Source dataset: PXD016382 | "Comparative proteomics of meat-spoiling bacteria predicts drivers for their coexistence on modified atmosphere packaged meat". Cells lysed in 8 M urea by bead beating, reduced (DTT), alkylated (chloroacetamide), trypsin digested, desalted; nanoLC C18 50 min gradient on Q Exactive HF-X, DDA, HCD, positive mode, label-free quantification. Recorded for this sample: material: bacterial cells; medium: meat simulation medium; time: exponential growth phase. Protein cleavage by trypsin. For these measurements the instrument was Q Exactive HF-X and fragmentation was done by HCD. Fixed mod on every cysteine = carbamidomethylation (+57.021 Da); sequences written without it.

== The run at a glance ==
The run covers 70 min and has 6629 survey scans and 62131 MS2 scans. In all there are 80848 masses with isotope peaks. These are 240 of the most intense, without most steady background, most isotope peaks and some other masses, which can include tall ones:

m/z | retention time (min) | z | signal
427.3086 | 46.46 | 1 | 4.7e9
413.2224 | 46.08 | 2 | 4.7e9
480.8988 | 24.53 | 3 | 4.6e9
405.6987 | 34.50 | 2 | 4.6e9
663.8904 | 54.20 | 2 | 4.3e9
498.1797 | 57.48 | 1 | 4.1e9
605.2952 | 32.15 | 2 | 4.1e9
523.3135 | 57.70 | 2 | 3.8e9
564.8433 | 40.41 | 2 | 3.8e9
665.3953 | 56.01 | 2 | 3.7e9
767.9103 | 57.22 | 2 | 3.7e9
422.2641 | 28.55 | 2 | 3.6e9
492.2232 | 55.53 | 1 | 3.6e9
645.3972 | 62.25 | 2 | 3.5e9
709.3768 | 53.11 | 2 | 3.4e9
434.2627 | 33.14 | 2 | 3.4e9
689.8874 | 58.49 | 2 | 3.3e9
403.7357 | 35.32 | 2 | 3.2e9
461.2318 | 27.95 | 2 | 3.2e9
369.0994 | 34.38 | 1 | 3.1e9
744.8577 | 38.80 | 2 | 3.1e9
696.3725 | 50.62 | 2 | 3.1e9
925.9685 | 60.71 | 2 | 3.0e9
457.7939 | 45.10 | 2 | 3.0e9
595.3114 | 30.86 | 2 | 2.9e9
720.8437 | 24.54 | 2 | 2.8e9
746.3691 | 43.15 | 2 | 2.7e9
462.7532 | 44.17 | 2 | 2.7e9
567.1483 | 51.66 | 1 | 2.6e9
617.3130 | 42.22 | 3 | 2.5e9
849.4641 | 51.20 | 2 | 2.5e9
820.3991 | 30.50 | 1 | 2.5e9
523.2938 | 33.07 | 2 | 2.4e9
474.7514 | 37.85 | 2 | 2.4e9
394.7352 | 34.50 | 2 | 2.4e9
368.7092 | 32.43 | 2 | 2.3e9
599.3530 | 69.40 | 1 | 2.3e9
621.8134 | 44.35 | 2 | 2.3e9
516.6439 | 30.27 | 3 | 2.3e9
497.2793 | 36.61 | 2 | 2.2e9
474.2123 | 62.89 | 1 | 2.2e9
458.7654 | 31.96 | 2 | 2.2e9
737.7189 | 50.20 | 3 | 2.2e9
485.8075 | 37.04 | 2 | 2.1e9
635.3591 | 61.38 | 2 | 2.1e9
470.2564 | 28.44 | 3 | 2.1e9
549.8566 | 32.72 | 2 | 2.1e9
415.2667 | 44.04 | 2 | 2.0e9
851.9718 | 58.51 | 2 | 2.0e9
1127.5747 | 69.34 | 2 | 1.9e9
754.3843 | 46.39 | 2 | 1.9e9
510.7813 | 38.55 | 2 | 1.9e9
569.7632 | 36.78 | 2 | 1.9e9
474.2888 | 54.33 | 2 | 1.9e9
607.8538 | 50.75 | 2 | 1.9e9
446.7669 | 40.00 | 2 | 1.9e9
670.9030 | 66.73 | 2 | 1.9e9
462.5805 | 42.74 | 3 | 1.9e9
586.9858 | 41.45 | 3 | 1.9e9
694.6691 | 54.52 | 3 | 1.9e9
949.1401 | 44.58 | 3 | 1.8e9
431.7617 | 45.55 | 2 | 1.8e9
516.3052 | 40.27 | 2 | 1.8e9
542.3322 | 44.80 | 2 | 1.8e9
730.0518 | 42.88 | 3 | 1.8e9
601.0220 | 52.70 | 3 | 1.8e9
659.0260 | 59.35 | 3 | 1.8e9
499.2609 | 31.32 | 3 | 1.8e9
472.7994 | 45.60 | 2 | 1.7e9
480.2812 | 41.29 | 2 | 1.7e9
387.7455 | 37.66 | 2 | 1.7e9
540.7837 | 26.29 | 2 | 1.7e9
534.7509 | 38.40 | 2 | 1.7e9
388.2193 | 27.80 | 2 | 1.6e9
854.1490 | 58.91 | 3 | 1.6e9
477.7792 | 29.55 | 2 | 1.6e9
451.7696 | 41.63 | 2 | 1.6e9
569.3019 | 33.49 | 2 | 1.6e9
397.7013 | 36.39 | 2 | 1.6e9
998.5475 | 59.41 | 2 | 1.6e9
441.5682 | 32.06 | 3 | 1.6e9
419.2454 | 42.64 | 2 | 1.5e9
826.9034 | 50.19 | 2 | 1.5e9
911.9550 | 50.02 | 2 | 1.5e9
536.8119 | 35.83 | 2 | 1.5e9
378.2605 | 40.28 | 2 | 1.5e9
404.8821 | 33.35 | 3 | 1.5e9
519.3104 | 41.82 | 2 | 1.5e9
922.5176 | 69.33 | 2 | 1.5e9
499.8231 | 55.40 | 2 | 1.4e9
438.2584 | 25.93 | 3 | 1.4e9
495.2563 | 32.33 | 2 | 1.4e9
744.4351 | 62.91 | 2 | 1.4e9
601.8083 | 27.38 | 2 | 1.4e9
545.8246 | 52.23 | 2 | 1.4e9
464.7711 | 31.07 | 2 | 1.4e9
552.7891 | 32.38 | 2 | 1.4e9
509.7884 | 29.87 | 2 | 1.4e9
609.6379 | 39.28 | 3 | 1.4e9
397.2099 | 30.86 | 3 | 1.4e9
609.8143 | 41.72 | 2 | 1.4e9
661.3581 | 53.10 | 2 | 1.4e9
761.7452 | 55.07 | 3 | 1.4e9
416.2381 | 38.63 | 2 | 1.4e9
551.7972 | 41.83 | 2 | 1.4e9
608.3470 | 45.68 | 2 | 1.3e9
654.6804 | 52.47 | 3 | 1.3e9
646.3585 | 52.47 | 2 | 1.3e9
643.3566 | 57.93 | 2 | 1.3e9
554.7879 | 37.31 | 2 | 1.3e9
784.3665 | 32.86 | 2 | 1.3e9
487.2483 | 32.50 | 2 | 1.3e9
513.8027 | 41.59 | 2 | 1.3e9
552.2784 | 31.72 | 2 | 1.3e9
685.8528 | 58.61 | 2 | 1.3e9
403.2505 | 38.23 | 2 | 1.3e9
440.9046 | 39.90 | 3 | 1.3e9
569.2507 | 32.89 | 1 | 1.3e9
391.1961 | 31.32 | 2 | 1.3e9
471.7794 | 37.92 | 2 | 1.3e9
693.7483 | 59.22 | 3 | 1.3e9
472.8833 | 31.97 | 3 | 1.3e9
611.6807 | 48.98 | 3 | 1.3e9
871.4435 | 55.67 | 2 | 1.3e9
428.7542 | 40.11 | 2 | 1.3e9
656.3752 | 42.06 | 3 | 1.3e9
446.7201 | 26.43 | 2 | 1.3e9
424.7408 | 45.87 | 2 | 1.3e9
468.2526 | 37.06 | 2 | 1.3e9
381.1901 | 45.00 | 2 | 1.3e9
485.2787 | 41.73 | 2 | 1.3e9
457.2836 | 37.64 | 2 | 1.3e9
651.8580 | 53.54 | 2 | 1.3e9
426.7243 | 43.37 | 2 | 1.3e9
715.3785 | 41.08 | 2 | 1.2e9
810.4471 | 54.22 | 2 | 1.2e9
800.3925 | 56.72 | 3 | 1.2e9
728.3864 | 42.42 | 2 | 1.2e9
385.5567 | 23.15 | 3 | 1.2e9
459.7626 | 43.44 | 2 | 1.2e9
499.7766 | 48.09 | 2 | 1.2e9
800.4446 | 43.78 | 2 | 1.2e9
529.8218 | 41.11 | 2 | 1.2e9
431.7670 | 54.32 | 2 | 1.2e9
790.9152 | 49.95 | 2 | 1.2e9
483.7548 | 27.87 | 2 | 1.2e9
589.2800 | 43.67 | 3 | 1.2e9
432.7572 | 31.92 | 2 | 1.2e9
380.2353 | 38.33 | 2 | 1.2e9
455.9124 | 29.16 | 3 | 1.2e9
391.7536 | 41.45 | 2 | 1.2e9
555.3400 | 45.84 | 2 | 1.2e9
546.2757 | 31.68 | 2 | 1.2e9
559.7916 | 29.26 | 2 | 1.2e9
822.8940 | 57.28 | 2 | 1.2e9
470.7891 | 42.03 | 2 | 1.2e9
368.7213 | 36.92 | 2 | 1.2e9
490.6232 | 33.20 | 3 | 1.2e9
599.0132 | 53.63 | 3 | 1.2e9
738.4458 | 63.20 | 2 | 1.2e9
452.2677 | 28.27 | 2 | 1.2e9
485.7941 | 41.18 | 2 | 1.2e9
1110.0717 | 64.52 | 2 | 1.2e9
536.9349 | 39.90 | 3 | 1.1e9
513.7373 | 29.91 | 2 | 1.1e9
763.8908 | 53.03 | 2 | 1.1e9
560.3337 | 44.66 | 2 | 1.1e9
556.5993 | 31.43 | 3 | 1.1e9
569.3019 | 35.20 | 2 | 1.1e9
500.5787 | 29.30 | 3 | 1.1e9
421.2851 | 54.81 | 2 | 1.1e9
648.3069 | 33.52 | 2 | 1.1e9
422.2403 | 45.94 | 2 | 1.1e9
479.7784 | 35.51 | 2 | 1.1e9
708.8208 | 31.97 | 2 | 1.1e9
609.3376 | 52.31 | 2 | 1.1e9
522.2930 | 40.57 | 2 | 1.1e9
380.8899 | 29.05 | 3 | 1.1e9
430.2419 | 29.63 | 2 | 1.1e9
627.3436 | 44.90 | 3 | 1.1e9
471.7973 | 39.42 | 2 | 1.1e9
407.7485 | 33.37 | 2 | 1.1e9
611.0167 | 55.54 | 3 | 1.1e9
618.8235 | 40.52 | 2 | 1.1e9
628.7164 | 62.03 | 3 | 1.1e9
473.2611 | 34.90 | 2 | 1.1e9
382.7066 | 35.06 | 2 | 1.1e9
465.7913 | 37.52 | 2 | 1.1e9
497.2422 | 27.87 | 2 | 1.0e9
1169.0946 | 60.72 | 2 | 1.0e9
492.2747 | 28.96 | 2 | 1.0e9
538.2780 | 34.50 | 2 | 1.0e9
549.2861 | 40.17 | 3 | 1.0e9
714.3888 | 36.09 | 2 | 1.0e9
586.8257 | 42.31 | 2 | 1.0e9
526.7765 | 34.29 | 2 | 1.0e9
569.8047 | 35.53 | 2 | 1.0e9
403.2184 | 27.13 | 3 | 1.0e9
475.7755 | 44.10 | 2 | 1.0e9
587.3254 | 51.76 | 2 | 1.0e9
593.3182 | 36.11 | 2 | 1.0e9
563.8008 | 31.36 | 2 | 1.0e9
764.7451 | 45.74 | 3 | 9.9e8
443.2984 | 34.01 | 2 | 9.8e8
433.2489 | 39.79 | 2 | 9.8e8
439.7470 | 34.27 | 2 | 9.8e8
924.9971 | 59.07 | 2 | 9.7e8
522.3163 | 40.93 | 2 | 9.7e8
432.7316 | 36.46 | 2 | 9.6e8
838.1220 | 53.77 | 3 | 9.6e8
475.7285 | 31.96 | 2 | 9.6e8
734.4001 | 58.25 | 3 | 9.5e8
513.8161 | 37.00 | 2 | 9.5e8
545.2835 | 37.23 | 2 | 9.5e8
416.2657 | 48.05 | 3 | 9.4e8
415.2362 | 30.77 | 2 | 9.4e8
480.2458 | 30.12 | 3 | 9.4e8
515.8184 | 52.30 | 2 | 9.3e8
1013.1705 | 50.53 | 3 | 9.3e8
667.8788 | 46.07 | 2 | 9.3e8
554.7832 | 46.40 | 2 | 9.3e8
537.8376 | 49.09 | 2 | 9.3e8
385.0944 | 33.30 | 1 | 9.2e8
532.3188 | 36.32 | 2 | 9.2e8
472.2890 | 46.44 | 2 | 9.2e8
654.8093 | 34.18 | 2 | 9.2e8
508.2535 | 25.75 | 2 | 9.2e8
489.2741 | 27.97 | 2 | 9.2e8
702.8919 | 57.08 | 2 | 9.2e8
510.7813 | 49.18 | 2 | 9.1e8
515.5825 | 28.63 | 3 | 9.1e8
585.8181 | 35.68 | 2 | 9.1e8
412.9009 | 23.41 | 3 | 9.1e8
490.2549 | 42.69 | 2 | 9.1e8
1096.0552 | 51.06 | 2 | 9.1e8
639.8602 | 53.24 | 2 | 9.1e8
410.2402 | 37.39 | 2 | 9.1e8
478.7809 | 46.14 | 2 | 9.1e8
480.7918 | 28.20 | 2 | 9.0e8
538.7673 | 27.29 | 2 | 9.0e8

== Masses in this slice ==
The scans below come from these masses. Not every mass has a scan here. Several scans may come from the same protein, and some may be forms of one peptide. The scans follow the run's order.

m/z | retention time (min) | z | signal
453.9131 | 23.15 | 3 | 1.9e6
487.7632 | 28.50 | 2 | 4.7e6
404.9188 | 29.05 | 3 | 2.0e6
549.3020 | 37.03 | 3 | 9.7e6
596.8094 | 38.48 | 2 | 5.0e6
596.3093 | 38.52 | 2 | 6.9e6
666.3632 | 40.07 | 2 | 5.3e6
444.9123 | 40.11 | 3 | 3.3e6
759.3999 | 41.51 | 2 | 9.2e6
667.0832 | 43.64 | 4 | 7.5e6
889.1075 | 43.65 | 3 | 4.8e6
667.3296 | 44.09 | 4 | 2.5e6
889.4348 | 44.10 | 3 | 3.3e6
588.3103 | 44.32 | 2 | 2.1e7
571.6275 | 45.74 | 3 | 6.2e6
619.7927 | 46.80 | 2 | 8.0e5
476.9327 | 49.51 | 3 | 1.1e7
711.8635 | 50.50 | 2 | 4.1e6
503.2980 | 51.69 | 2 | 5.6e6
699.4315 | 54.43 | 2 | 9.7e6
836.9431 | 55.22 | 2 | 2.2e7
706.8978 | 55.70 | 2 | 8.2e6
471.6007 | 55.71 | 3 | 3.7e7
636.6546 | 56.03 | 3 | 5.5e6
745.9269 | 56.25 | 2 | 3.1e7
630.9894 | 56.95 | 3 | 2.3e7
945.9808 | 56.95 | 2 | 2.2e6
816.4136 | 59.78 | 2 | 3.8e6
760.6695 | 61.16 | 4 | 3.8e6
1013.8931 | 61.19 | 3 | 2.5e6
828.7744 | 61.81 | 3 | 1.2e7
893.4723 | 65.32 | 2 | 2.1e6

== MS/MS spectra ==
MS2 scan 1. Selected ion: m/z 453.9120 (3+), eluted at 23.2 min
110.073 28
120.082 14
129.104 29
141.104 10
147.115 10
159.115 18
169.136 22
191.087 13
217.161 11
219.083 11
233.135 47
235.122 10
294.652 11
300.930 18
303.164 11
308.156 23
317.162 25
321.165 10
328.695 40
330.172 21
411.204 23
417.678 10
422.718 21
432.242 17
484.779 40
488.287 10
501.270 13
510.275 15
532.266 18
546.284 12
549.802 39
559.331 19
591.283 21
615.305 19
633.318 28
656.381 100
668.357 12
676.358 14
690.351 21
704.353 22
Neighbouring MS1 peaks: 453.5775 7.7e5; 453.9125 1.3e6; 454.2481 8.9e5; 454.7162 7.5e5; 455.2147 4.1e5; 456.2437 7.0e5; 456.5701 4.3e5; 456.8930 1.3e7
Match: FRQNSAPANQVK (90%)
From: DnaD domain-containing protein (RAK27_17670, A0AAW9JXY4)
Assigned peaks: y6 (656.381), y6++ (328.695), y1-H2O (129.104), b5 (633.318), b5++ (317.162), b5-H2O++ (308.156), int. PANQ (411.204), b6 (704.353), y5 (559.331), b5-H2O (615.305), b3 (432.242), int. PANQV (510.275), Imm-F (120.082), a6 (676.358), b4 (546.284), y1 (147.115), y4 (488.287)

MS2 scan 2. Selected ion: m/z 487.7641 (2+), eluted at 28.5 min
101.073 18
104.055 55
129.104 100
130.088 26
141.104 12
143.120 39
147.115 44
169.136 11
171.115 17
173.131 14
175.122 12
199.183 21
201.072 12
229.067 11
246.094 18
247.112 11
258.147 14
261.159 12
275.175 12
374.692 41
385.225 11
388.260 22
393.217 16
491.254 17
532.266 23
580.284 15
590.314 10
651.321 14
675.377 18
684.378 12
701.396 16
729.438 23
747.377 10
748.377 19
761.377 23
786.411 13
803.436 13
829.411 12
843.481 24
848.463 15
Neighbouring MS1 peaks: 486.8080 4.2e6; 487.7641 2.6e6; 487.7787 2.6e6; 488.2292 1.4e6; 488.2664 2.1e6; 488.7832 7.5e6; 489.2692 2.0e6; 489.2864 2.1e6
Match: MNNQVLQK (99%)
From: DnaD domain-containing protein (RAK27_17670, A0AAW9JXY4)
Assigned peaks: y1-H2O (129.104), Imm-M (104.055), y1 (147.115), y1-NH3 (130.088), y7 (843.481), y6 (729.438), y3 (388.260), Imm-Q (101.073), b2 (246.094), y2-NH3 (258.147), y2 (275.175), b2-NH3 (229.067)

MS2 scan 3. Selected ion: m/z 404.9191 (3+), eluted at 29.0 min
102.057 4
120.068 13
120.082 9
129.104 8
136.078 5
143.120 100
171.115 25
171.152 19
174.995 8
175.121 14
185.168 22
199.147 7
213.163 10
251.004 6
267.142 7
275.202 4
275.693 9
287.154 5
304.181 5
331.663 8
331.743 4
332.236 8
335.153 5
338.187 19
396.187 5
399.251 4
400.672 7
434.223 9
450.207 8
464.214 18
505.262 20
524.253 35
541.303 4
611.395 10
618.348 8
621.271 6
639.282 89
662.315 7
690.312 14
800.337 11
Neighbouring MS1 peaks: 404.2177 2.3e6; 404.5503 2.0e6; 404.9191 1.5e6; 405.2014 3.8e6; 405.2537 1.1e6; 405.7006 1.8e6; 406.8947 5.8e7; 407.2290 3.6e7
Match: QKKPILAVCR (90%)
From: Gamma-glutamyl-gamma-aminobutyrate hydrolase family protein (RAK27_00410, A0AAW9JNQ5)
Assigned peaks: y4 (505.262), y1 (175.121), y3 (434.223), b2-H2O++ (120.082), y5 (618.348), y2 (335.153)

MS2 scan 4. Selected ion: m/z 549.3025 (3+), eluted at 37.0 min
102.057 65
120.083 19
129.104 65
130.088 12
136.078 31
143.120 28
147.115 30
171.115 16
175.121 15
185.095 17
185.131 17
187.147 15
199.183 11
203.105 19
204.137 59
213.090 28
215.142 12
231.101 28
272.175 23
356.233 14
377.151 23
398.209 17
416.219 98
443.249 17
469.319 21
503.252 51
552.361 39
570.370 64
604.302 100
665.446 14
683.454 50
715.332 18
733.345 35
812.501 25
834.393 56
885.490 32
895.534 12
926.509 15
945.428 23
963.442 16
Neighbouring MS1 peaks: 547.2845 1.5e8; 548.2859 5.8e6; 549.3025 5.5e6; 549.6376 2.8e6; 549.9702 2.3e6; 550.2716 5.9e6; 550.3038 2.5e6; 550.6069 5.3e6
Match: KQVLTIETETSPDGK (99%)
From: DnaD domain-containing protein (RAK27_17670, A0AAW9JXY4)
Assigned peaks: y6 (604.302), y4 (416.219), y1-H2O (129.104), Imm-E (102.057), b5 (570.370), y2 (204.137), y8 (834.393), y5 (503.252), b6 (683.454), b5-H2O (552.361), y7 (733.345), y1 (147.115), int. ET (231.101), int. PD (213.090), b7 (812.501), y9-H2O (945.428), b4 (469.319), b2-H2O++ (120.083), int. ET-CO (203.105), y7-H2O (715.332), int. SP (185.095), y4-H2O (398.209), y9 (963.442), int. LT-CO (187.147), b3 (356.233), b6-H2O (665.446), y1-NH3 (130.088), int. LT (215.142), b8-H2O (895.534)

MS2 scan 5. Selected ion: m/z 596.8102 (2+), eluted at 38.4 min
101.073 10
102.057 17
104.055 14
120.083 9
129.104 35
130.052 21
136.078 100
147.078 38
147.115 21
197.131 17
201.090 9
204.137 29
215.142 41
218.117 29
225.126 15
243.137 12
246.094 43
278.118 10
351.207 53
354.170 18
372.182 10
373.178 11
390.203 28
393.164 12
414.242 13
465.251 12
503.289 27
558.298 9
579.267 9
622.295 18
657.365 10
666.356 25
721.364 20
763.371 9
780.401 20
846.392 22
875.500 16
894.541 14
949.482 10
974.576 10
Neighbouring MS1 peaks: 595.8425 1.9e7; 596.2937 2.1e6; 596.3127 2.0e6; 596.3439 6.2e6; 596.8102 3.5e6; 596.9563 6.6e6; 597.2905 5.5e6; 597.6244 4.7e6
Match: EIEVVDAAAM[Oxidation]K at M+1 (99%)
From: Bifunctional protein PyrR (pyrR, A0AAW9JTK8)
Assigned peaks: a2 (215.142), y1-H2O (129.104), y1 (147.115), y7 (721.364), y6 (622.295), b3-H2O (354.170), a1 (102.057), b2-H2O (225.126), Imm-M (104.055), b2 (243.137), y7-CH4SO (657.365), b3 (372.182), y9 (949.482), y6-CH4SO (558.298)

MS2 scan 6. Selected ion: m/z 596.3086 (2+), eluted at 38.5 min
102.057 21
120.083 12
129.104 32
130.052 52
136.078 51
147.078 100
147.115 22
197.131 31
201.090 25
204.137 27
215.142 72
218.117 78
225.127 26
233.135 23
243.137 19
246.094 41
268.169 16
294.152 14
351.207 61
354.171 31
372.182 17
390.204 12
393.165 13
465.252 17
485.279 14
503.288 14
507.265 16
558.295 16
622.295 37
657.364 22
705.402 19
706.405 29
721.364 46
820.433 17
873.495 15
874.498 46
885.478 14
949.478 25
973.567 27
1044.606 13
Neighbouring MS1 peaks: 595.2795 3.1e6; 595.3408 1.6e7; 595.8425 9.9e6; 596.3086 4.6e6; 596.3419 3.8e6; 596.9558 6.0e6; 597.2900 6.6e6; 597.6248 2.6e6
Match: EIEVVDAAAM[Oxidation]K (99%)
From: Bifunctional protein PyrR (pyrR, A0AAW9JTK8)
Assigned peaks: a2 (215.142), y7 (721.364), y6 (622.295), y1-H2O (129.104), b3-H2O (354.171), b2-H2O (225.127), y9 (949.478), y1 (147.115), y7-CH4SO (657.364), a1 (102.057), b2 (243.137), y8 (820.433), b3 (372.182), y6-CH4SO (558.295), y5 (507.265), y2 (294.152), y9-CH4SO (885.478)

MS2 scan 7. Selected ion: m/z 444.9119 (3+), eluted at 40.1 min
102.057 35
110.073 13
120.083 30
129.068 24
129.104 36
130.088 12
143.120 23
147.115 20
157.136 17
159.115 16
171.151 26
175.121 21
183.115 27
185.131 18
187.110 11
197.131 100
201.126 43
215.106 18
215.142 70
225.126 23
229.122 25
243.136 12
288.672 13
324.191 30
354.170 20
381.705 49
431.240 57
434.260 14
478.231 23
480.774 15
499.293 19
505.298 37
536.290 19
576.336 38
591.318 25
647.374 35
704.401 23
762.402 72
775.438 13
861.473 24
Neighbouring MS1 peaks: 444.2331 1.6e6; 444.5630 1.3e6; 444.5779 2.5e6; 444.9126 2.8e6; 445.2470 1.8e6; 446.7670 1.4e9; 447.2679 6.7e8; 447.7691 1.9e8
Match: EIEVVDAAAMKR at M+1 (99%)
From: Bifunctional protein PyrR (pyrR, A0AAW9JTK8)
Assigned peaks: y7 (762.402), a2 (215.142), y8++ (431.240), y7++ (381.705), int. EV-CO (201.126), y5 (576.336), y4 (505.298), a1 (102.057), y6 (647.374), y6++ (324.191), int. EV (229.122), y8 (861.473), b2-H2O (225.126), y1 (175.121), b3-H2O (354.170), y10-H2O++ (536.290), int. VD (215.106), y9++ (480.774), y3 (434.260), y5++ (288.672), b2 (243.136), int. VD-CO (187.110)

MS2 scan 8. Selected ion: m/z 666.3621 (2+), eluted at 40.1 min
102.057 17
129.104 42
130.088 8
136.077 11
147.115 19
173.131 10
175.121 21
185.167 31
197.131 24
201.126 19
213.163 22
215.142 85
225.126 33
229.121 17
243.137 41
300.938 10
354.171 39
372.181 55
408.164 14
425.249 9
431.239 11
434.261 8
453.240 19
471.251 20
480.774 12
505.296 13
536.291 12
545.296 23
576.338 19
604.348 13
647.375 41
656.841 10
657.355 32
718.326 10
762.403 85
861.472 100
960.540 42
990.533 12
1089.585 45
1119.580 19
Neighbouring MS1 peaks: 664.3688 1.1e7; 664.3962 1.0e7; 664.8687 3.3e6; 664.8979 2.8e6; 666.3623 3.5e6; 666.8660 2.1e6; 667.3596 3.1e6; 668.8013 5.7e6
Relative to scan 6, this peptide measures about 140.11 Da heavier. Recurring here: that scan's b2 and b3. Shifted by that mass: that scan's y2 to 434.261 (y3 here), y5 to 647.375 (y6 here), y6 to 762.403 (y7 here), y7 to 861.472 (y8 here), y8 to 960.540 (y9 here).
Match: EIEVVDAAAMKR (99%)
From: Bifunctional protein PyrR (pyrR, A0AAW9JTK8)
Assigned peaks: y8 (861.472), y7 (762.403), a2 (215.142), b3 (372.181), y10 (1089.585), y9 (960.540), b2 (243.137), y6 (647.375), b3-H2O (354.171), b2-H2O (225.126), p-H2O++ (657.355), y10++ (545.296), y1 (175.121), b4 (471.251), y5 (576.338), int. EV-CO (201.126), b4-H2O (453.240), int. EV (229.121), a1 (102.057), y4 (505.296), y10-H2O++ (536.291), y9++ (480.774), y8++ (431.239), y3 (434.261)

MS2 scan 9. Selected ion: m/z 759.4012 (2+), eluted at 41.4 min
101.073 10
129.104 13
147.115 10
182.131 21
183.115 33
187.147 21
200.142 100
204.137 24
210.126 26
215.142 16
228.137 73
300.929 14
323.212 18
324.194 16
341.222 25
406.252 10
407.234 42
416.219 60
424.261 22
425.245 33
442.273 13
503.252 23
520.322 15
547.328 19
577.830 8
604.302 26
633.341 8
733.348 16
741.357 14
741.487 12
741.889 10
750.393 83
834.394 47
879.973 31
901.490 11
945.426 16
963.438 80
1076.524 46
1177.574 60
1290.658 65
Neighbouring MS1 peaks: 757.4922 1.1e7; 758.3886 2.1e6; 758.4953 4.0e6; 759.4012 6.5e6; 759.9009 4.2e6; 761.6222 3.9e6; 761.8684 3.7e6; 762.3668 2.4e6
Against scan 4, this peptide measures about 128.10 Da lighter. Shared peaks include scan 4's y1, y2, y4, y5, y6, y7, y8 and y9. Moved by the same mass: that scan's b3 to 228.137 (b2 here), b4 to 341.222 (b3 here), b5 to 442.273 (b4 here).
Match: QVLTIETETSPDGK (99%)
From: DnaD domain-containing protein (RAK27_17670, A0AAW9JXY4)
Assigned peaks: a2 (200.142), p-H2O++ (750.393), y9 (963.438), b2 (228.137), y12 (1290.658), y4 (416.219), y11 (1177.574), y8 (834.394), y10 (1076.524), b4-NH3 (425.245), y6 (604.302), b2-H2O (210.126), b3 (341.222), y2 (204.137), y5 (503.252), b4-H2O (424.261), int. LT-CO (187.147), b3-H2O (323.212), b3-NH3 (324.194), int. LT (215.142), y7 (733.348), y9-H2O (945.426), y1-H2O (129.104), b4 (442.273), y1 (147.115), a1 (101.073)

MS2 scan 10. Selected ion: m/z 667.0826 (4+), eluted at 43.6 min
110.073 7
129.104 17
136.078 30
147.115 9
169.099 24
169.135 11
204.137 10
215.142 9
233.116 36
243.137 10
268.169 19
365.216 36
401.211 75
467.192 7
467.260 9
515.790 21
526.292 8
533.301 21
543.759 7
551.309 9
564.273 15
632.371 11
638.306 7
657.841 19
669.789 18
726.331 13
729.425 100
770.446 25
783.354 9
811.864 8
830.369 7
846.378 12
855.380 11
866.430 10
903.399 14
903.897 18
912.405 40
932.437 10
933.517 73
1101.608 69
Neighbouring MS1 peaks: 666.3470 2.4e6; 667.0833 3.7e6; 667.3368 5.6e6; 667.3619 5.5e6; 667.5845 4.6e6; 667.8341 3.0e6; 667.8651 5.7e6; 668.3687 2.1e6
Match: DDVHTSDGREPEINGSNIPVSIEGK (99%)
From: Bifunctional protein PyrR (pyrR, A0AAW9JTK8)
Assigned peaks: y7 (729.425), b17++ (912.405), y7++ (365.216), y5 (533.301), b17-NH3++ (903.897), b12++ (669.789), y1-H2O (129.104), b17-H2O++ (903.399), b13++ (726.331), b16-H2O++ (846.378), b16++ (855.380), y6 (632.371), y2 (204.137), b14++ (783.354), y1 (147.115), b15++ (811.864), int. PVSIE (526.292), Imm-H (110.073), b4 (467.192)

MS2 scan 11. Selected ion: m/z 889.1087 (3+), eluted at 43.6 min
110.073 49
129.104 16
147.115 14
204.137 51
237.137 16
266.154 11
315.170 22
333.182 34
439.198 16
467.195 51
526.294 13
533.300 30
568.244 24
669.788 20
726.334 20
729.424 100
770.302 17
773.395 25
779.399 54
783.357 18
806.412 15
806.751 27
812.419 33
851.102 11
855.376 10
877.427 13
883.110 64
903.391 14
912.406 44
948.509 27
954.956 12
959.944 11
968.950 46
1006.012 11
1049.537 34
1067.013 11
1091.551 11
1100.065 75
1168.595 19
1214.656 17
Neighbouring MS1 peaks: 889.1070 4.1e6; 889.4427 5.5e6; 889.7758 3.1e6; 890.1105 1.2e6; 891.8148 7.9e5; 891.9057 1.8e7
The same neutral mass as scan 10, at another charge and at about the same time. Shared peaks include scan 10's b13++, b14++, b16++, b17++, y1, y2, y5 and y7.
Match: DDVHTSDGREPEINGSNIPVSIEGK (99%)
From: Bifunctional protein PyrR (pyrR, A0AAW9JTK8)
Assigned peaks: y7 (729.424), y21++ (1100.065), p-H2O+++ (883.110), y22+++ (779.399), y2 (204.137), b4 (467.195), Imm-H (110.073), b18++ (968.950), b17++ (912.406), y20++ (1049.537), y3 (333.182), y23+++ (812.419), y5 (533.300), y18++ (948.509), b5 (568.244), y3-H2O (315.170), b12++ (669.788), b13++ (726.334), y22++ (1168.595), b14++ (783.357), y12 (1214.656), b7 (770.302), y1-H2O (129.104), a4 (439.198), int. VH (237.137), y1 (147.115), int. PVSIE (526.294), b18-H2O++ (959.944), b20++ (1067.013), y21-NH3++ (1091.551), b16++ (855.376)

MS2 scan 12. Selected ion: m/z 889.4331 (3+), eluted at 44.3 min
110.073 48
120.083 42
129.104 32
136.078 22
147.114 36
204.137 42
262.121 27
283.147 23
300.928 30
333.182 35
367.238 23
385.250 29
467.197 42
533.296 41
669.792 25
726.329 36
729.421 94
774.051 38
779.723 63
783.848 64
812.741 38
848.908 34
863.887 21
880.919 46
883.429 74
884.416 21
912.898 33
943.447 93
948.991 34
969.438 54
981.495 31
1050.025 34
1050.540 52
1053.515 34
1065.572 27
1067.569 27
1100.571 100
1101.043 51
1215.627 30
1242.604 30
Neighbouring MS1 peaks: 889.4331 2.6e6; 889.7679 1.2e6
Relative to scan 11, the neutral mass is about 0.97 Da heavier. Recurring here: that scan's b4, b12++, b13++, y1, y2, y3, y5 and y7. Moved by the same mass, divided by the ion's charge: scan 11's b14++ to 783.848, b17++ to 912.898, b18++ to 969.438, y12 to 1215.627, y18++ to 948.991.
Match: DDVHTSDGREPEIN[Deamidated]GSNIPVSIEGK (98%)
From: Bifunctional protein PyrR (pyrR, A0AAW9JTK8)
Assigned peaks: y21++ (1100.571), y7 (729.421), p-H2O+++ (883.429), b14++ (783.848), y22+++ (779.723), b18++ (969.438), Imm-H (110.073), b4 (467.197), y2 (204.137), y5 (533.296), y23+++ (812.741), b13++ (726.329), y1 (147.114), y3 (333.182), y18++ (948.991), y20++ (1050.025), b17++ (912.898), y1-H2O (129.104), y12 (1215.627), b12++ (669.792)

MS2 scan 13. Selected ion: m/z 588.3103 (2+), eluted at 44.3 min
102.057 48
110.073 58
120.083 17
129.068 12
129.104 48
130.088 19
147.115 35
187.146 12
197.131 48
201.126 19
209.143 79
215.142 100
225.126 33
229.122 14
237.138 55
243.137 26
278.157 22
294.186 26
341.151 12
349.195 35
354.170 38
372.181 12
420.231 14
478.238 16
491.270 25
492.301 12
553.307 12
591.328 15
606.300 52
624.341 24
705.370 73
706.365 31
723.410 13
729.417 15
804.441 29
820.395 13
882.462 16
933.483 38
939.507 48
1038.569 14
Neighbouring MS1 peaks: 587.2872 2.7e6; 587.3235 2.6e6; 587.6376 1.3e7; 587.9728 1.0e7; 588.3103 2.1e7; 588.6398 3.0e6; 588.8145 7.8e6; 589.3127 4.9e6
Against scan 6, the neutral mass is about 16.00 Da lighter. Recurring here: scan 6's b2, b3 and y1. Moved by the same mass: that scan's y2 to 278.157, y5 to 491.270, y6 to 606.300, y7 to 705.370, y8 to 804.441.
Match: EIEVVDAAAMK (99%)
From: Bifunctional protein PyrR (pyrR, A0AAW9JTK8)
Assigned peaks: a2 (215.142), y7 (705.370), y6 (606.300), a1 (102.057), y1-H2O (129.104), y9 (933.483), b3-H2O (354.170), y1 (147.115), y3 (349.195), b2-H2O (225.126), y8 (804.441), b2 (243.137), y5 (491.270), y2 (278.157), y1-NH3 (130.088), int. EV-CO (201.126), int. EV (229.122), y4 (420.231), b3 (372.181)
Apparently also in the isolation window: HVGVVFQDFK [z=2] - b2 (237.138), y2 (294.186), b5 (492.301), b8 (882.462), y8 (939.507), y9 (1038.569)

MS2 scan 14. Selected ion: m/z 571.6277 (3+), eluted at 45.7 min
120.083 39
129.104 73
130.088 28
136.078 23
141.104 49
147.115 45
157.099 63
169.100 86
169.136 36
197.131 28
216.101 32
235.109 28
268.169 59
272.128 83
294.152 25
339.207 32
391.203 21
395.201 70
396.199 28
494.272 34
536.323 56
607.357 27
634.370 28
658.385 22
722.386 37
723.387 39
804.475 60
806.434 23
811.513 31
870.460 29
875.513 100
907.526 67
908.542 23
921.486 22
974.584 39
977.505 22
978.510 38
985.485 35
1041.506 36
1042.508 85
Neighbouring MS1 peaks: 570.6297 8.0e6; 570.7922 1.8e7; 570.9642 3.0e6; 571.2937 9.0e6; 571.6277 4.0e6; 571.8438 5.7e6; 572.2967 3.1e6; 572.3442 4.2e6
Match: NESTM[Oxidation]QVPLHNWLK (60%)
From: DnaD domain-containing protein (RAK27_17670, A0AAW9JXY4), if the peptide is right
Assigned peaks: y7 (907.526), y1 (147.115), a2 (216.101), y1-NH3 (130.088)

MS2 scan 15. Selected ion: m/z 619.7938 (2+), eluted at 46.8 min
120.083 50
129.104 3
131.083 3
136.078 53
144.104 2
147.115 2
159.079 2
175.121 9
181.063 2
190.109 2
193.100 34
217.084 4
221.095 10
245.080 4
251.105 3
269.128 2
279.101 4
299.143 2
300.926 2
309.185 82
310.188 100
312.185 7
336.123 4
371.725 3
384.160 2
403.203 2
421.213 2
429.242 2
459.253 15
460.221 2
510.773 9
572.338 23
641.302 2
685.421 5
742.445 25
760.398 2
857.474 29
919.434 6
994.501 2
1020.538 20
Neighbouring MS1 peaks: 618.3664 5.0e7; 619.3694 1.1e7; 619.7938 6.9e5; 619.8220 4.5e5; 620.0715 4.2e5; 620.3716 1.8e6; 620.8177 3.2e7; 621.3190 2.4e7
Match: DESFSYLYSK (90%)
From: (S)-ureidoglycine aminohydrolase (allE, A0AAW9JZ89)
Assigned peaks: Imm-Y (136.078), Imm-F (120.083), a2 (217.084), b2 (245.080), y1-H2O (129.104), y8 (994.501), y6 (760.398), y1 (147.115)

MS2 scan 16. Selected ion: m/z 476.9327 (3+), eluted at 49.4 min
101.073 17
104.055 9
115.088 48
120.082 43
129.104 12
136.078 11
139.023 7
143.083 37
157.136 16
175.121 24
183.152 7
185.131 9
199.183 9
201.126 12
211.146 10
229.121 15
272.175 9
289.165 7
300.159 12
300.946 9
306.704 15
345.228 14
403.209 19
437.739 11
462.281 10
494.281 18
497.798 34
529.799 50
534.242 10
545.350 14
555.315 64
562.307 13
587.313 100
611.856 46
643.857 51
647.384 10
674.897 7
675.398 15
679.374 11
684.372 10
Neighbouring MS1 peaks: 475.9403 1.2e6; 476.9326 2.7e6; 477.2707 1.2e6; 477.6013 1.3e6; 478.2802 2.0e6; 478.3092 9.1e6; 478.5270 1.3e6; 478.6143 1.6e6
Match: AALDALM[Oxidation]DIARPR (99%)
From: Bifunctional protein PyrR (pyrR, A0AAW9JTK8)
Assigned peaks: y10++ (587.313), y10-CH4SO++ (555.315), y11++ (643.857), y9++ (529.799), a2 (115.088), y11-CH4SO++ (611.856), b2 (143.083), y9-CH4SO++ (497.798), y1 (175.121), y8++ (494.281), int. AL-CO (157.136), y5++ (306.704), int. LD (229.121), int. ALD (300.159), int. LD-CO (201.126), y7++ (437.739), y12++ (679.374), y8-CH4SO++ (462.281), Imm-M (104.055), y2 (272.175), int. AL (185.131)

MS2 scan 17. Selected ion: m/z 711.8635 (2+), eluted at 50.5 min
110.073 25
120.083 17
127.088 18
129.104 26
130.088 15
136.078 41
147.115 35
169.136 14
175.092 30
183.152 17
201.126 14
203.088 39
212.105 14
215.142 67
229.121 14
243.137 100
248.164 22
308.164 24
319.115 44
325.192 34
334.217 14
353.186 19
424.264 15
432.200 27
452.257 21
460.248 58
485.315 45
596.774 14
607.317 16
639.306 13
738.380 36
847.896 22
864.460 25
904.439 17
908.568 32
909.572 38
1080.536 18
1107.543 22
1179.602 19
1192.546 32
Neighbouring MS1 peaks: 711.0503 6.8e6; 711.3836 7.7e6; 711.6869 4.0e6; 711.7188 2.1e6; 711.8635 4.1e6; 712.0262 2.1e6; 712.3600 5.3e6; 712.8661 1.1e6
Match: AMIDQGSLFPDTK (99%)
From: DnaD domain-containing protein (RAK27_17670, A0AAW9JXY4)
Assigned peaks: y4 (460.248), b2 (203.088), y1 (147.115), a2 (175.092), y1-H2O (129.104), y8 (864.460), y2 (248.164), y10 (1107.543), Imm-F (120.083), y5 (607.317), y1-NH3 (130.088)

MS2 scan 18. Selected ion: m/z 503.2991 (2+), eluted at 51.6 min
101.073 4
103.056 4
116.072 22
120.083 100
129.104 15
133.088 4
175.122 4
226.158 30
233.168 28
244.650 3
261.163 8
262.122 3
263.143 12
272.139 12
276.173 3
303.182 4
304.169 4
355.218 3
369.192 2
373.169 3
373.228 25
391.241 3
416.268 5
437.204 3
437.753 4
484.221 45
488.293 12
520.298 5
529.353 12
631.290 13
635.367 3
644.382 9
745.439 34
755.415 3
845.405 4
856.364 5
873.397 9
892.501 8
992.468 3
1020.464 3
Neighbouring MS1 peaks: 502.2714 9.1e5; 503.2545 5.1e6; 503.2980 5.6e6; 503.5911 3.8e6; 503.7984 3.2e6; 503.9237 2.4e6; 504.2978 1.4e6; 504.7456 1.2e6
Match: LFTDLIQR (99%)
From: Gamma-glutamyl-gamma-aminobutyrate hydrolase family protein (RAK27_00410, A0AAW9JNQ5)
Assigned peaks: Imm-F (120.083), a2 (233.168), y4 (529.353), y5 (644.382), y7 (892.501), b2 (261.163), y3 (416.268), y1 (175.122), y7-H2O++ (437.753), Imm-Q (101.073), y2 (303.182)

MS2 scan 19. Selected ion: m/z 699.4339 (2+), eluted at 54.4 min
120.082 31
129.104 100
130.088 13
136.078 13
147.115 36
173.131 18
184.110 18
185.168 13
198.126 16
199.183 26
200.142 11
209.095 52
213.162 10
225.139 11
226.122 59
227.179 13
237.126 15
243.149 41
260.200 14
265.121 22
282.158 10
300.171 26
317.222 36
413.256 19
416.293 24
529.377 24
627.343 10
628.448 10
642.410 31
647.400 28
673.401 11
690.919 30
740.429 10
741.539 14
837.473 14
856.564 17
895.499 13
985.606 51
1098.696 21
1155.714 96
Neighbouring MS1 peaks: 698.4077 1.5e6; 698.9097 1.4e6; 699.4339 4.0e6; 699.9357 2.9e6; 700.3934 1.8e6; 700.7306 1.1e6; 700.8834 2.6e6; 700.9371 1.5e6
Match: NKGIEDLVLVGIK (99%)
From: Bifunctional protein PyrR (pyrR, A0AAW9JTK8)
Assigned peaks: y1-H2O (129.104), y11 (1155.714), b2-NH3 (226.122), y9 (985.606), b2 (243.149), y1 (147.115), y3 (317.222), y12++ (642.410), p-NH3++ (690.919), b3 (300.171), y5 (529.377), y4 (416.293), y10 (1098.696), b4 (413.256), y8 (856.564), y2 (260.200), y7 (741.539), y1-NH3 (130.088), int. LV-CO (185.168), b2-H2O (225.139), b3-H2O (282.158), y6 (628.448), int. LV (213.162)

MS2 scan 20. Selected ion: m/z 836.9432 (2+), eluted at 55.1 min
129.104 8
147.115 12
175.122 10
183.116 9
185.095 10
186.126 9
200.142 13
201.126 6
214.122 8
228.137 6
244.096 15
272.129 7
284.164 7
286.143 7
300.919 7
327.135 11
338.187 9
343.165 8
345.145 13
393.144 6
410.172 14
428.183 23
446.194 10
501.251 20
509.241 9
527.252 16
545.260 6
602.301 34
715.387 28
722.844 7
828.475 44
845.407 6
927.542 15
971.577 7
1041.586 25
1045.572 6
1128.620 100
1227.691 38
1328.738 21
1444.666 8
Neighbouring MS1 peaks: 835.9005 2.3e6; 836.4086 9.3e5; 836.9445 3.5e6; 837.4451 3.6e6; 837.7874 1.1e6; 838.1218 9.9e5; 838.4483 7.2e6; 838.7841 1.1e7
Match: AGDTTVSNVLLTYYR (99%)
From: DnaD domain-containing protein (RAK27_17670, A0AAW9JXY4)
Assigned peaks: y9 (1128.620), y6 (828.475), y10 (1227.691), y4 (602.301), y5 (715.387), y8 (1041.586), b5-H2O (428.183), y11 (1328.738), y3 (501.251), b6-H2O (527.252), b3 (244.096), y7 (927.542), b4 (345.145), b4-H2O (327.135), b5 (446.194), y1 (175.122), y2 (338.187), int. NV-CO (186.126), int. TV-H2O (183.116), int. NV (214.122), b9 (845.407), b6 (545.260), int. TV (201.126)

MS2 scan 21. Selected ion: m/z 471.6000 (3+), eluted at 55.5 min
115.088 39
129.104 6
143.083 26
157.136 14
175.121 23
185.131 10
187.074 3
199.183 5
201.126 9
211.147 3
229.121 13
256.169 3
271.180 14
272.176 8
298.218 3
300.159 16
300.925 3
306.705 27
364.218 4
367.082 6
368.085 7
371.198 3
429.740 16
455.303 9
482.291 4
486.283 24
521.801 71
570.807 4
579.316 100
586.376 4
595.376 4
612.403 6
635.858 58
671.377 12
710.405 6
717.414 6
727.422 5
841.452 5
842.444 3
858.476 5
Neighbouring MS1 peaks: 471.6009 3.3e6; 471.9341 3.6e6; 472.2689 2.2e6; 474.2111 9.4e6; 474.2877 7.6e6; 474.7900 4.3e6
Compared with scan 16, the neutral mass is about 16.00 Da lighter. Recurring here: that scan's b2, y1, y2 and y5++. Moved by the same mass, divided by the ion's charge: that scan's y7++ to 429.740, y8++ to 486.283, y9++ to 521.801, y10++ to 579.316, y11++ to 635.858.
Match: AALDALMDIARPR (99%)
From: Bifunctional protein PyrR (pyrR, A0AAW9JTK8)
Assigned peaks: y10++ (579.316), y9++ (521.801), y11++ (635.858), a2 (115.088), y5++ (306.705), b2 (143.083), y8++ (486.283), y1 (175.121), y7++ (429.740), int. ALD (300.159), int. AL-CO (157.136), int. LD (229.121), y12++ (671.377), int. AL (185.131), int. LD-CO (201.126), y2 (272.176), y6-NH3 (710.405), y5 (612.403), y7-NH3 (841.452), y7 (858.476), y10-NH3++ (570.807), y6++ (364.218), y4-NH3 (482.291), y5-NH3 (595.376), int. DA (187.074), b3 (256.169), b4 (371.198)

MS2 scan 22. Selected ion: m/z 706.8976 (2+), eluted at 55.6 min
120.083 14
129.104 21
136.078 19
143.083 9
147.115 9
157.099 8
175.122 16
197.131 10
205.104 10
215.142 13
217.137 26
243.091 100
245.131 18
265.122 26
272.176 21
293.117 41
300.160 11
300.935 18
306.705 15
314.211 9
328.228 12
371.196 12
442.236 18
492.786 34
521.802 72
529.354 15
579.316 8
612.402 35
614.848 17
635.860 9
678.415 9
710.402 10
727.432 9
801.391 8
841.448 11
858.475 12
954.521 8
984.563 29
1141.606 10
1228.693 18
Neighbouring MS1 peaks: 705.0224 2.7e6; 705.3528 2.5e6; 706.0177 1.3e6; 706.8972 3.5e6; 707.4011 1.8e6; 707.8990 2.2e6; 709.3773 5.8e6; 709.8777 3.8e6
Same neutral mass as scan 21, at another charge and at about the same time. Shared peaks include scan 21's b4, y1, y2, y5, y7, y9++, y10++ and y11++.
Match: AALDALMDIARPR (99%)
From: Bifunctional protein PyrR (pyrR, A0AAW9JTK8)
Assigned peaks: y9++ (521.802), y5 (612.402), y2 (272.176), b5 (442.236), y1 (175.122), b4 (371.196), y7 (858.475), y7-NH3 (841.448), int. ALD (300.160), y6-NH3 (710.402), y6 (727.432), b2 (143.083), y11++ (635.860), y10++ (579.316), b8 (801.391)

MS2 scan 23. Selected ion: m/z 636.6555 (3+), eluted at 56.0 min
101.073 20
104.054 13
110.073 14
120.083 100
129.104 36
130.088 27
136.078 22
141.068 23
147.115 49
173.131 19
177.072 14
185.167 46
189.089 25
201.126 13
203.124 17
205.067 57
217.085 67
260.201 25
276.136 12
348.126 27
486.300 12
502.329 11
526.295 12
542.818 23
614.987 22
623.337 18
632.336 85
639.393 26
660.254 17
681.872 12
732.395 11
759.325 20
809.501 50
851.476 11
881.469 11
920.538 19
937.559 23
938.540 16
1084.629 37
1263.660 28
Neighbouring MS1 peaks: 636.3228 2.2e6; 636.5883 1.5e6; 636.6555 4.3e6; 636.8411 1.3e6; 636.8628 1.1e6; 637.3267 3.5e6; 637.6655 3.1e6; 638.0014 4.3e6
Match: M[Oxidation]GSSTDQ[Deamidated]VFQGIHELIK at M+1 (75%) or M[Oxidation]GSSTDQVFQGIHELIK at M+2 (10%)
From: DnaD domain-containing protein (RAK27_17670, A0AAW9JXY4)
Assigned peaks, assuming the first: Imm-F (120.083), int. TD (217.085), b2 (205.067), y7 (809.501), y1 (147.115), y9 (1084.629), y1-H2O (129.104), y1-NH3 (130.088), y5 (639.393), int. ST (189.089), y2 (260.201), y9++ (542.818), y8 (937.559), b2-CH4SO (141.068), p-CH4SO+++ (614.987), b14-NH3++ (759.325), Imm-Q (101.073), y8-NH3 (920.538), b7-CH4SO (660.254), Imm-H (110.073), a2 (177.072), Imm-M (104.054), int. FQ (276.136), y4 (502.329)

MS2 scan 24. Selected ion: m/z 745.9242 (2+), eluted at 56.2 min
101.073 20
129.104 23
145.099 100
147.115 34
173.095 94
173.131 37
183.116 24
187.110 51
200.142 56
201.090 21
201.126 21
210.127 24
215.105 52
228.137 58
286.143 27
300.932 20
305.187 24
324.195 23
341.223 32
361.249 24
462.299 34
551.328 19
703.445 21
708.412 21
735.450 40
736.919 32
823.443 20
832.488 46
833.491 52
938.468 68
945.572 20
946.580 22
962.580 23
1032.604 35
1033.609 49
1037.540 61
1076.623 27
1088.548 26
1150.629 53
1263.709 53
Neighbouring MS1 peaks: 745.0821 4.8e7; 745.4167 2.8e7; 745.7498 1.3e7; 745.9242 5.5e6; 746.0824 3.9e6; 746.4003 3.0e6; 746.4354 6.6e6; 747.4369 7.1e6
Match: QVILVDDVLYTGR (99%)
From: Bifunctional protein PyrR (pyrR, A0AAW9JTK8)
Assigned peaks: y8 (938.468), y9 (1037.540), b2 (228.137), a2 (200.142), y10 (1150.629), y11 (1263.709), p-H2O++ (736.919), b3 (341.223), b2-H2O (210.127), b3-NH3 (324.195), y6 (708.412), y7 (823.443), a1 (101.073)

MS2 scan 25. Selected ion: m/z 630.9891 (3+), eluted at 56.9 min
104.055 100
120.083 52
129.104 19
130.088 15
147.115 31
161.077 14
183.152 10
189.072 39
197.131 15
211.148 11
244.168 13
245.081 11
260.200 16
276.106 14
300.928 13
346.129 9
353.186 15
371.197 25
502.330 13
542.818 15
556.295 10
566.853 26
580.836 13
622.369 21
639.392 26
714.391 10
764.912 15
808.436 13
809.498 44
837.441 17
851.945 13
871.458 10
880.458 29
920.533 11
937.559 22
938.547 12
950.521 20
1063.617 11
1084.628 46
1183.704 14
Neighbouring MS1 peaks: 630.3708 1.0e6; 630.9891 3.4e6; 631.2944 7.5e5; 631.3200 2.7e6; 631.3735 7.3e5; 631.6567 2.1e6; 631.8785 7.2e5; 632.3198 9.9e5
Match: MGSSTDQ[Deamidated]VFQGIHELIK (95%)
From: DnaD domain-containing protein (RAK27_17670, A0AAW9JXY4)
Assigned peaks: Imm-M (104.055), Imm-F (120.083), y9 (1084.628), y7 (809.498), b2 (189.072), y1 (147.115), y16++ (880.458), y5 (639.392), y8 (937.559), y5-NH3 (622.369), y1-H2O (129.104), y2 (260.200), y13++ (764.912), y1-NH3 (130.088), y9++ (542.818), b3 (276.106), a2 (161.077), y10 (1183.704), y15++ (851.945), y4 (502.330), y14++ (808.436), y8-NH3 (920.533), int. DQ[Deamidated] (245.081), y12++ (714.391), y16-H2O++ (871.458), int. TDQ[Deamidated] (346.129)

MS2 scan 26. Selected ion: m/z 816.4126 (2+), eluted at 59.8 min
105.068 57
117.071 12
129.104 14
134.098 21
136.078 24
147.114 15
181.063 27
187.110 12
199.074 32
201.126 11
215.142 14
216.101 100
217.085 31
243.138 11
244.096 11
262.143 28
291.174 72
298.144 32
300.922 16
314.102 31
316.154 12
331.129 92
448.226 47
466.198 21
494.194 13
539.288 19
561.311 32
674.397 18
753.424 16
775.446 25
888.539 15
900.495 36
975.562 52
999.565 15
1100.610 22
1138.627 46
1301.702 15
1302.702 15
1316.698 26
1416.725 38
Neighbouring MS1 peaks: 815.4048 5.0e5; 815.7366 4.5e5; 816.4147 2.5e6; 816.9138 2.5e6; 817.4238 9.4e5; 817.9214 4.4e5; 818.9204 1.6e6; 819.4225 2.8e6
Match: SQDYYSLTLLWDK (99%)
From: DnaD domain-containing protein (RAK27_17670, A0AAW9JXY4)
Assigned peaks: b2 (216.101), b3 (331.129), y8 (975.562), y3 (448.226), y9 (1138.627), y11 (1416.725), b2-NH3 (199.074), y4 (561.311), b3-NH3 (314.102), y2 (262.143), y6 (775.446), Imm-Y (136.078), a4 (466.198), y5 (674.397), y1 (147.114), y7 (888.539), y10 isotope (1302.702), y10 (1301.702), y1-H2O (129.104), int. LT (215.142), b4 (494.194), int. QD (244.096), int. SL (201.126)

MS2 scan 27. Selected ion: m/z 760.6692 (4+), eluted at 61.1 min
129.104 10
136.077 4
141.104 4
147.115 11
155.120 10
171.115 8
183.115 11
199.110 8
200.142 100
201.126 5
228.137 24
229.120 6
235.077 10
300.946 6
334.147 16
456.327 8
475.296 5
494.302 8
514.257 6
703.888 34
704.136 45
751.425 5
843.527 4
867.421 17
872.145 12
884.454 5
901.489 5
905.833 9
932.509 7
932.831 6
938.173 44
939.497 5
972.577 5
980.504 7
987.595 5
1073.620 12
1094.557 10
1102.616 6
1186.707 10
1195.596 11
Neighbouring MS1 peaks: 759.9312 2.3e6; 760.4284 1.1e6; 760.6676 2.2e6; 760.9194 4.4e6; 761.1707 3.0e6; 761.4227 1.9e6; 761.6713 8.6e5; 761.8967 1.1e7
Match: NIPTSLDEQIKVEVEELDGLDKVSIQK (60%)
From: Bifunctional protein PyrR (pyrR, A0AAW9JTK8), if the peptide is right
Assigned peaks: a2 (200.142), y25++++ isotope (704.136), y25+++ (938.173), y25++++ (703.888), b2 (228.137), y23+++ (872.145), y1 (147.115), int. SL-H2O (183.115), y1-H2O (129.104), b10-NH3 (1094.557), y24+++ (905.833), y9++ (494.302), int. GL (171.115), int. PT (199.110), int. PTSLD (514.257), int. LD (229.120), y10 (1102.616), y9 (987.595), int. SL (201.126), y4 (475.296)

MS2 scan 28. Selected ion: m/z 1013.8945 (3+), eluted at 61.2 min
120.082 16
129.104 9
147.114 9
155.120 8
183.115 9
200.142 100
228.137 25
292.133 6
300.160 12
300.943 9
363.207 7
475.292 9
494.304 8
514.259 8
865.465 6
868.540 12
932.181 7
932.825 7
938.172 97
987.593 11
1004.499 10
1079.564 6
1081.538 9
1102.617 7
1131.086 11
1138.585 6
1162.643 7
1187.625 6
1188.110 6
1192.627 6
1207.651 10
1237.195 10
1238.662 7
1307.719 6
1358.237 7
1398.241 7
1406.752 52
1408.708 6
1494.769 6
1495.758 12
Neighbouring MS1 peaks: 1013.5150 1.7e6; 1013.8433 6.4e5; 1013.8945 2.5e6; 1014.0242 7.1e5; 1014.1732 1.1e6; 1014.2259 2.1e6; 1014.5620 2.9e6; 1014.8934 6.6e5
Match: NIPTSLDEQIKVEVEELDGLDKVSIQK (90%)
From: Bifunctional protein PyrR (pyrR, A0AAW9JTK8)
Assigned peaks: a2 (200.142), y25+++ (938.172), y25++ (1406.752), b2 (228.137), y9 (987.593), y21++ (1207.651), y1-H2O (129.104), y1 (147.114), y4 (475.292), y9++ (494.304), int. PTSLD (514.259), y10 (1102.617), y25-NH3++ (1398.241), y24++ (1358.237), y23++ (1307.719)

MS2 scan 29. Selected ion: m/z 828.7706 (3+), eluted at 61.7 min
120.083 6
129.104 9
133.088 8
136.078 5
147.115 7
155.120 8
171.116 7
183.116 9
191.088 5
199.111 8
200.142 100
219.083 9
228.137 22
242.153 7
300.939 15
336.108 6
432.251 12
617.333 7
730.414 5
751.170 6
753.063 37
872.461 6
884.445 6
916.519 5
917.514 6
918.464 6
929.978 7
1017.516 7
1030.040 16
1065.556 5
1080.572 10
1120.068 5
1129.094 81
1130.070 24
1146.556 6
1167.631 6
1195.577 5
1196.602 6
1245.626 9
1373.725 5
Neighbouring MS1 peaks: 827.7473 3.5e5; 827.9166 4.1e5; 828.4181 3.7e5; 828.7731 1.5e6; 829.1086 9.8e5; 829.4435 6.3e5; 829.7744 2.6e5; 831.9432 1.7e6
Relative to scan 28, this peptide measures about 555.37 Da lighter. The peaks in common include that scan's b2 and y1. Shifted by that mass, divided by the ion's charge: that scan's y21++ to 929.978 (y16++ here), y23++ to 1030.040 (y18++ here), y24++ to 1080.572 (y19++ here), y25+++ to 753.063 (y20+++ here).
Match: NIPTSLDEQIKVEVEELDGLDK (65%) or NIPTSLDEQIKVEVEEIDGLDK (25%)
From: Bifunctional protein PyrR (pyrR, A0AAW9JTK8)
Assigned peaks, assuming the first: a2 (200.142), y20++ (1129.094), y20+++ (753.063), b2 (228.137), y18++ (1030.040), y4 (432.251), y19++ (1080.572), y1-H2O (129.104), y11 (1245.626), int. PT (199.111), int. QI (242.153), y9 (1017.516), int. GL (171.116), y16++ (929.978), y1 (147.115), y15++ (872.461), y10 (1146.556), y8 (918.464), y12 (1373.725), y20-H2O++ (1120.068)

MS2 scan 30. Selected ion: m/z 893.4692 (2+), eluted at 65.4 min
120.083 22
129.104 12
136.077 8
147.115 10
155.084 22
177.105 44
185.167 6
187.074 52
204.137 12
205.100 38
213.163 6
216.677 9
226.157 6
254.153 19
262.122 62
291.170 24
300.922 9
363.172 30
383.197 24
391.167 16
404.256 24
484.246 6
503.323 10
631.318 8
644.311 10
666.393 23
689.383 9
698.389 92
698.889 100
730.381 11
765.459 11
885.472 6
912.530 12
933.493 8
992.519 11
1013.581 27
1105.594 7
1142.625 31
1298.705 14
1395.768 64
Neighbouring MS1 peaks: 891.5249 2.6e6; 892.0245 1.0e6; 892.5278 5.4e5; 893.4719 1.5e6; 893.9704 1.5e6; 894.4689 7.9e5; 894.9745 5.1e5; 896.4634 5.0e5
Match: GFGEPGVETFVYVLSGK (99%)
From: (S)-ureidoglycine aminohydrolase (allE, A0AAW9JZ89)
Assigned peaks: y13++ isotope (698.889), y13++ (698.389), y13 (1395.768), b3 (262.122), int. GE (187.074), a2 (177.105), b2 (205.100), y10 (1142.625), a4 (363.172), y9 (1013.581), y4 (404.256), int. EPGV (383.197), y3 (291.170), y6 (666.393), Imm-F (120.083), int. PG (155.084), int. PGV (254.153), b4 (391.167), y12 (1298.705), y1-H2O (129.104), y8 (912.530), y2 (204.137), y7 (765.459), y5 (503.323), b7 (644.311), y1 (147.115), y13-H2O++ (689.383), int. PGVETF (631.318), Imm-Y (136.077), int. PGVET (484.246), int. VL (213.163), int. VL-CO (185.167)

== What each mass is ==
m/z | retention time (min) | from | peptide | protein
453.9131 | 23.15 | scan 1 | FRQNSAPANQVK | DnaD domain-containing protein (A0AAW9JXY4)
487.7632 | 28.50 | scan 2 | MNNQVLQK | DnaD domain-containing protein (A0AAW9JXY4)
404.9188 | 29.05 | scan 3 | QKKPILAVCR | Gamma-glutamyl-gamma-aminobutyrate hydrolase family protein (A0AAW9JNQ5)
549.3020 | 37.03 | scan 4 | KQVLTIETETSPDGK | DnaD domain-containing protein (A0AAW9JXY4)
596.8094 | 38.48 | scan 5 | EIEVVDAAAM[Oxidation]K at M+1 | pyrR
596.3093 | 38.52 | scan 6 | EIEVVDAAAM[Oxidation]K | pyrR
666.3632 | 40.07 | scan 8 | EIEVVDAAAMKR | pyrR
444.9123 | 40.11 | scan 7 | EIEVVDAAAMKR at M+1 | pyrR
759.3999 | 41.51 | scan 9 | QVLTIETETSPDGK | DnaD domain-containing protein (A0AAW9JXY4)
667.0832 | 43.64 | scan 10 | DDVHTSDGREPEINGSNIPVSIEGK | pyrR
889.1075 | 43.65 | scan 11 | DDVHTSDGREPEINGSNIPVSIEGK | pyrR
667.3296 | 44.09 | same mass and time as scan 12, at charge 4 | DDVHTSDGREPEIN[Deamidated]GSNIPVSIEGK | pyrR
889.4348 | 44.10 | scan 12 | DDVHTSDGREPEIN[Deamidated]GSNIPVSIEGK | pyrR
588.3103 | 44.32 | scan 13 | EIEVVDAAAMK | pyrR
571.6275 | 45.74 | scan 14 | NESTM[Oxidation]QVPLHNWLK (uncertain) | DnaD domain-containing protein (A0AAW9JXY4), if the peptide is right
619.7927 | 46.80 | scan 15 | DESFSYLYSK | allE
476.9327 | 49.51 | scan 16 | AALDALM[Oxidation]DIARPR | pyrR
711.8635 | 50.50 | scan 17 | AMIDQGSLFPDTK | DnaD domain-containing protein (A0AAW9JXY4)
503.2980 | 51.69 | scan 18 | LFTDLIQR | Gamma-glutamyl-gamma-aminobutyrate hydrolase family protein (A0AAW9JNQ5)
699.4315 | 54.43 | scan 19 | NKGIEDLVLVGIK | pyrR
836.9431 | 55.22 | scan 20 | AGDTTVSNVLLTYYR | DnaD domain-containing protein (A0AAW9JXY4)
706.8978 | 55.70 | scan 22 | AALDALMDIARPR | pyrR
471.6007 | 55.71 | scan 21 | AALDALMDIARPR | pyrR
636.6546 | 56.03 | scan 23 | M[Oxidation]GSSTDQ[Deamidated]VFQGIHELIK at M+1 (uncertain) | DnaD domain-containing protein (A0AAW9JXY4)
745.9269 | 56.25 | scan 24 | QVILVDDVLYTGR | pyrR
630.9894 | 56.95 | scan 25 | MGSSTDQ[Deamidated]VFQGIHELIK | DnaD domain-containing protein (A0AAW9JXY4)
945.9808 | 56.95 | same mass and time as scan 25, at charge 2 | MGSSTDQ[Deamidated]VFQGIHELIK | DnaD domain-containing protein (A0AAW9JXY4)
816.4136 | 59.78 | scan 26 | SQDYYSLTLLWDK | DnaD domain-containing protein (A0AAW9JXY4)
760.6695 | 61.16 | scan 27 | NIPTSLDEQIKVEVEELDGLDKVSIQK (uncertain) | pyrR, if the peptide is right
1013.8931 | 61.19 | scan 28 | NIPTSLDEQIKVEVEELDGLDKVSIQK | pyrR
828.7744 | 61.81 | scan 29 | NIPTSLDEQIKVEVEELDGLDK (I or L uncertain) | pyrR
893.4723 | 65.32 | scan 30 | GFGEPGVETFVYVLSGK | allE

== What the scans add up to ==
- Scans 1, 2, 4, 9, 17, 20, 23, 25 and 26: 8 peptides of DnaD domain-containing protein (RAK27_17670, A0AAW9JXY4). These scans cover residues 1-8, 12-26, 43-55, 61-105 and 206-217 of its 237 residues. Scan 14 may belong here too.
- Scans 3 and 18: 2 peptides of Gamma-glutamyl-gamma-aminobutyrate hydrolase family protein (RAK27_00410, A0AAW9JNQ5). These scans cover residues 105-114 and 230-237 of its 241 residues.
- Scans 5, 6, 7, 8, 10, 11, 12, 13, 16, 19, 21, 22, 24, 28 and 29: 8 peptides of Bifunctional protein PyrR (pyrR, A0AAW9JTK8). These scans cover residues 6-17, 30-42, 76-113, 117-129 and 154-180 of its 182 residues. Scan 27 may belong here too.
- Scans 15 and 30: 2 peptides of (S)-ureidoglycine aminohydrolase (allE, A0AAW9JZ89). These scans cover residues 75-91 and 244-253 of its 261 residues.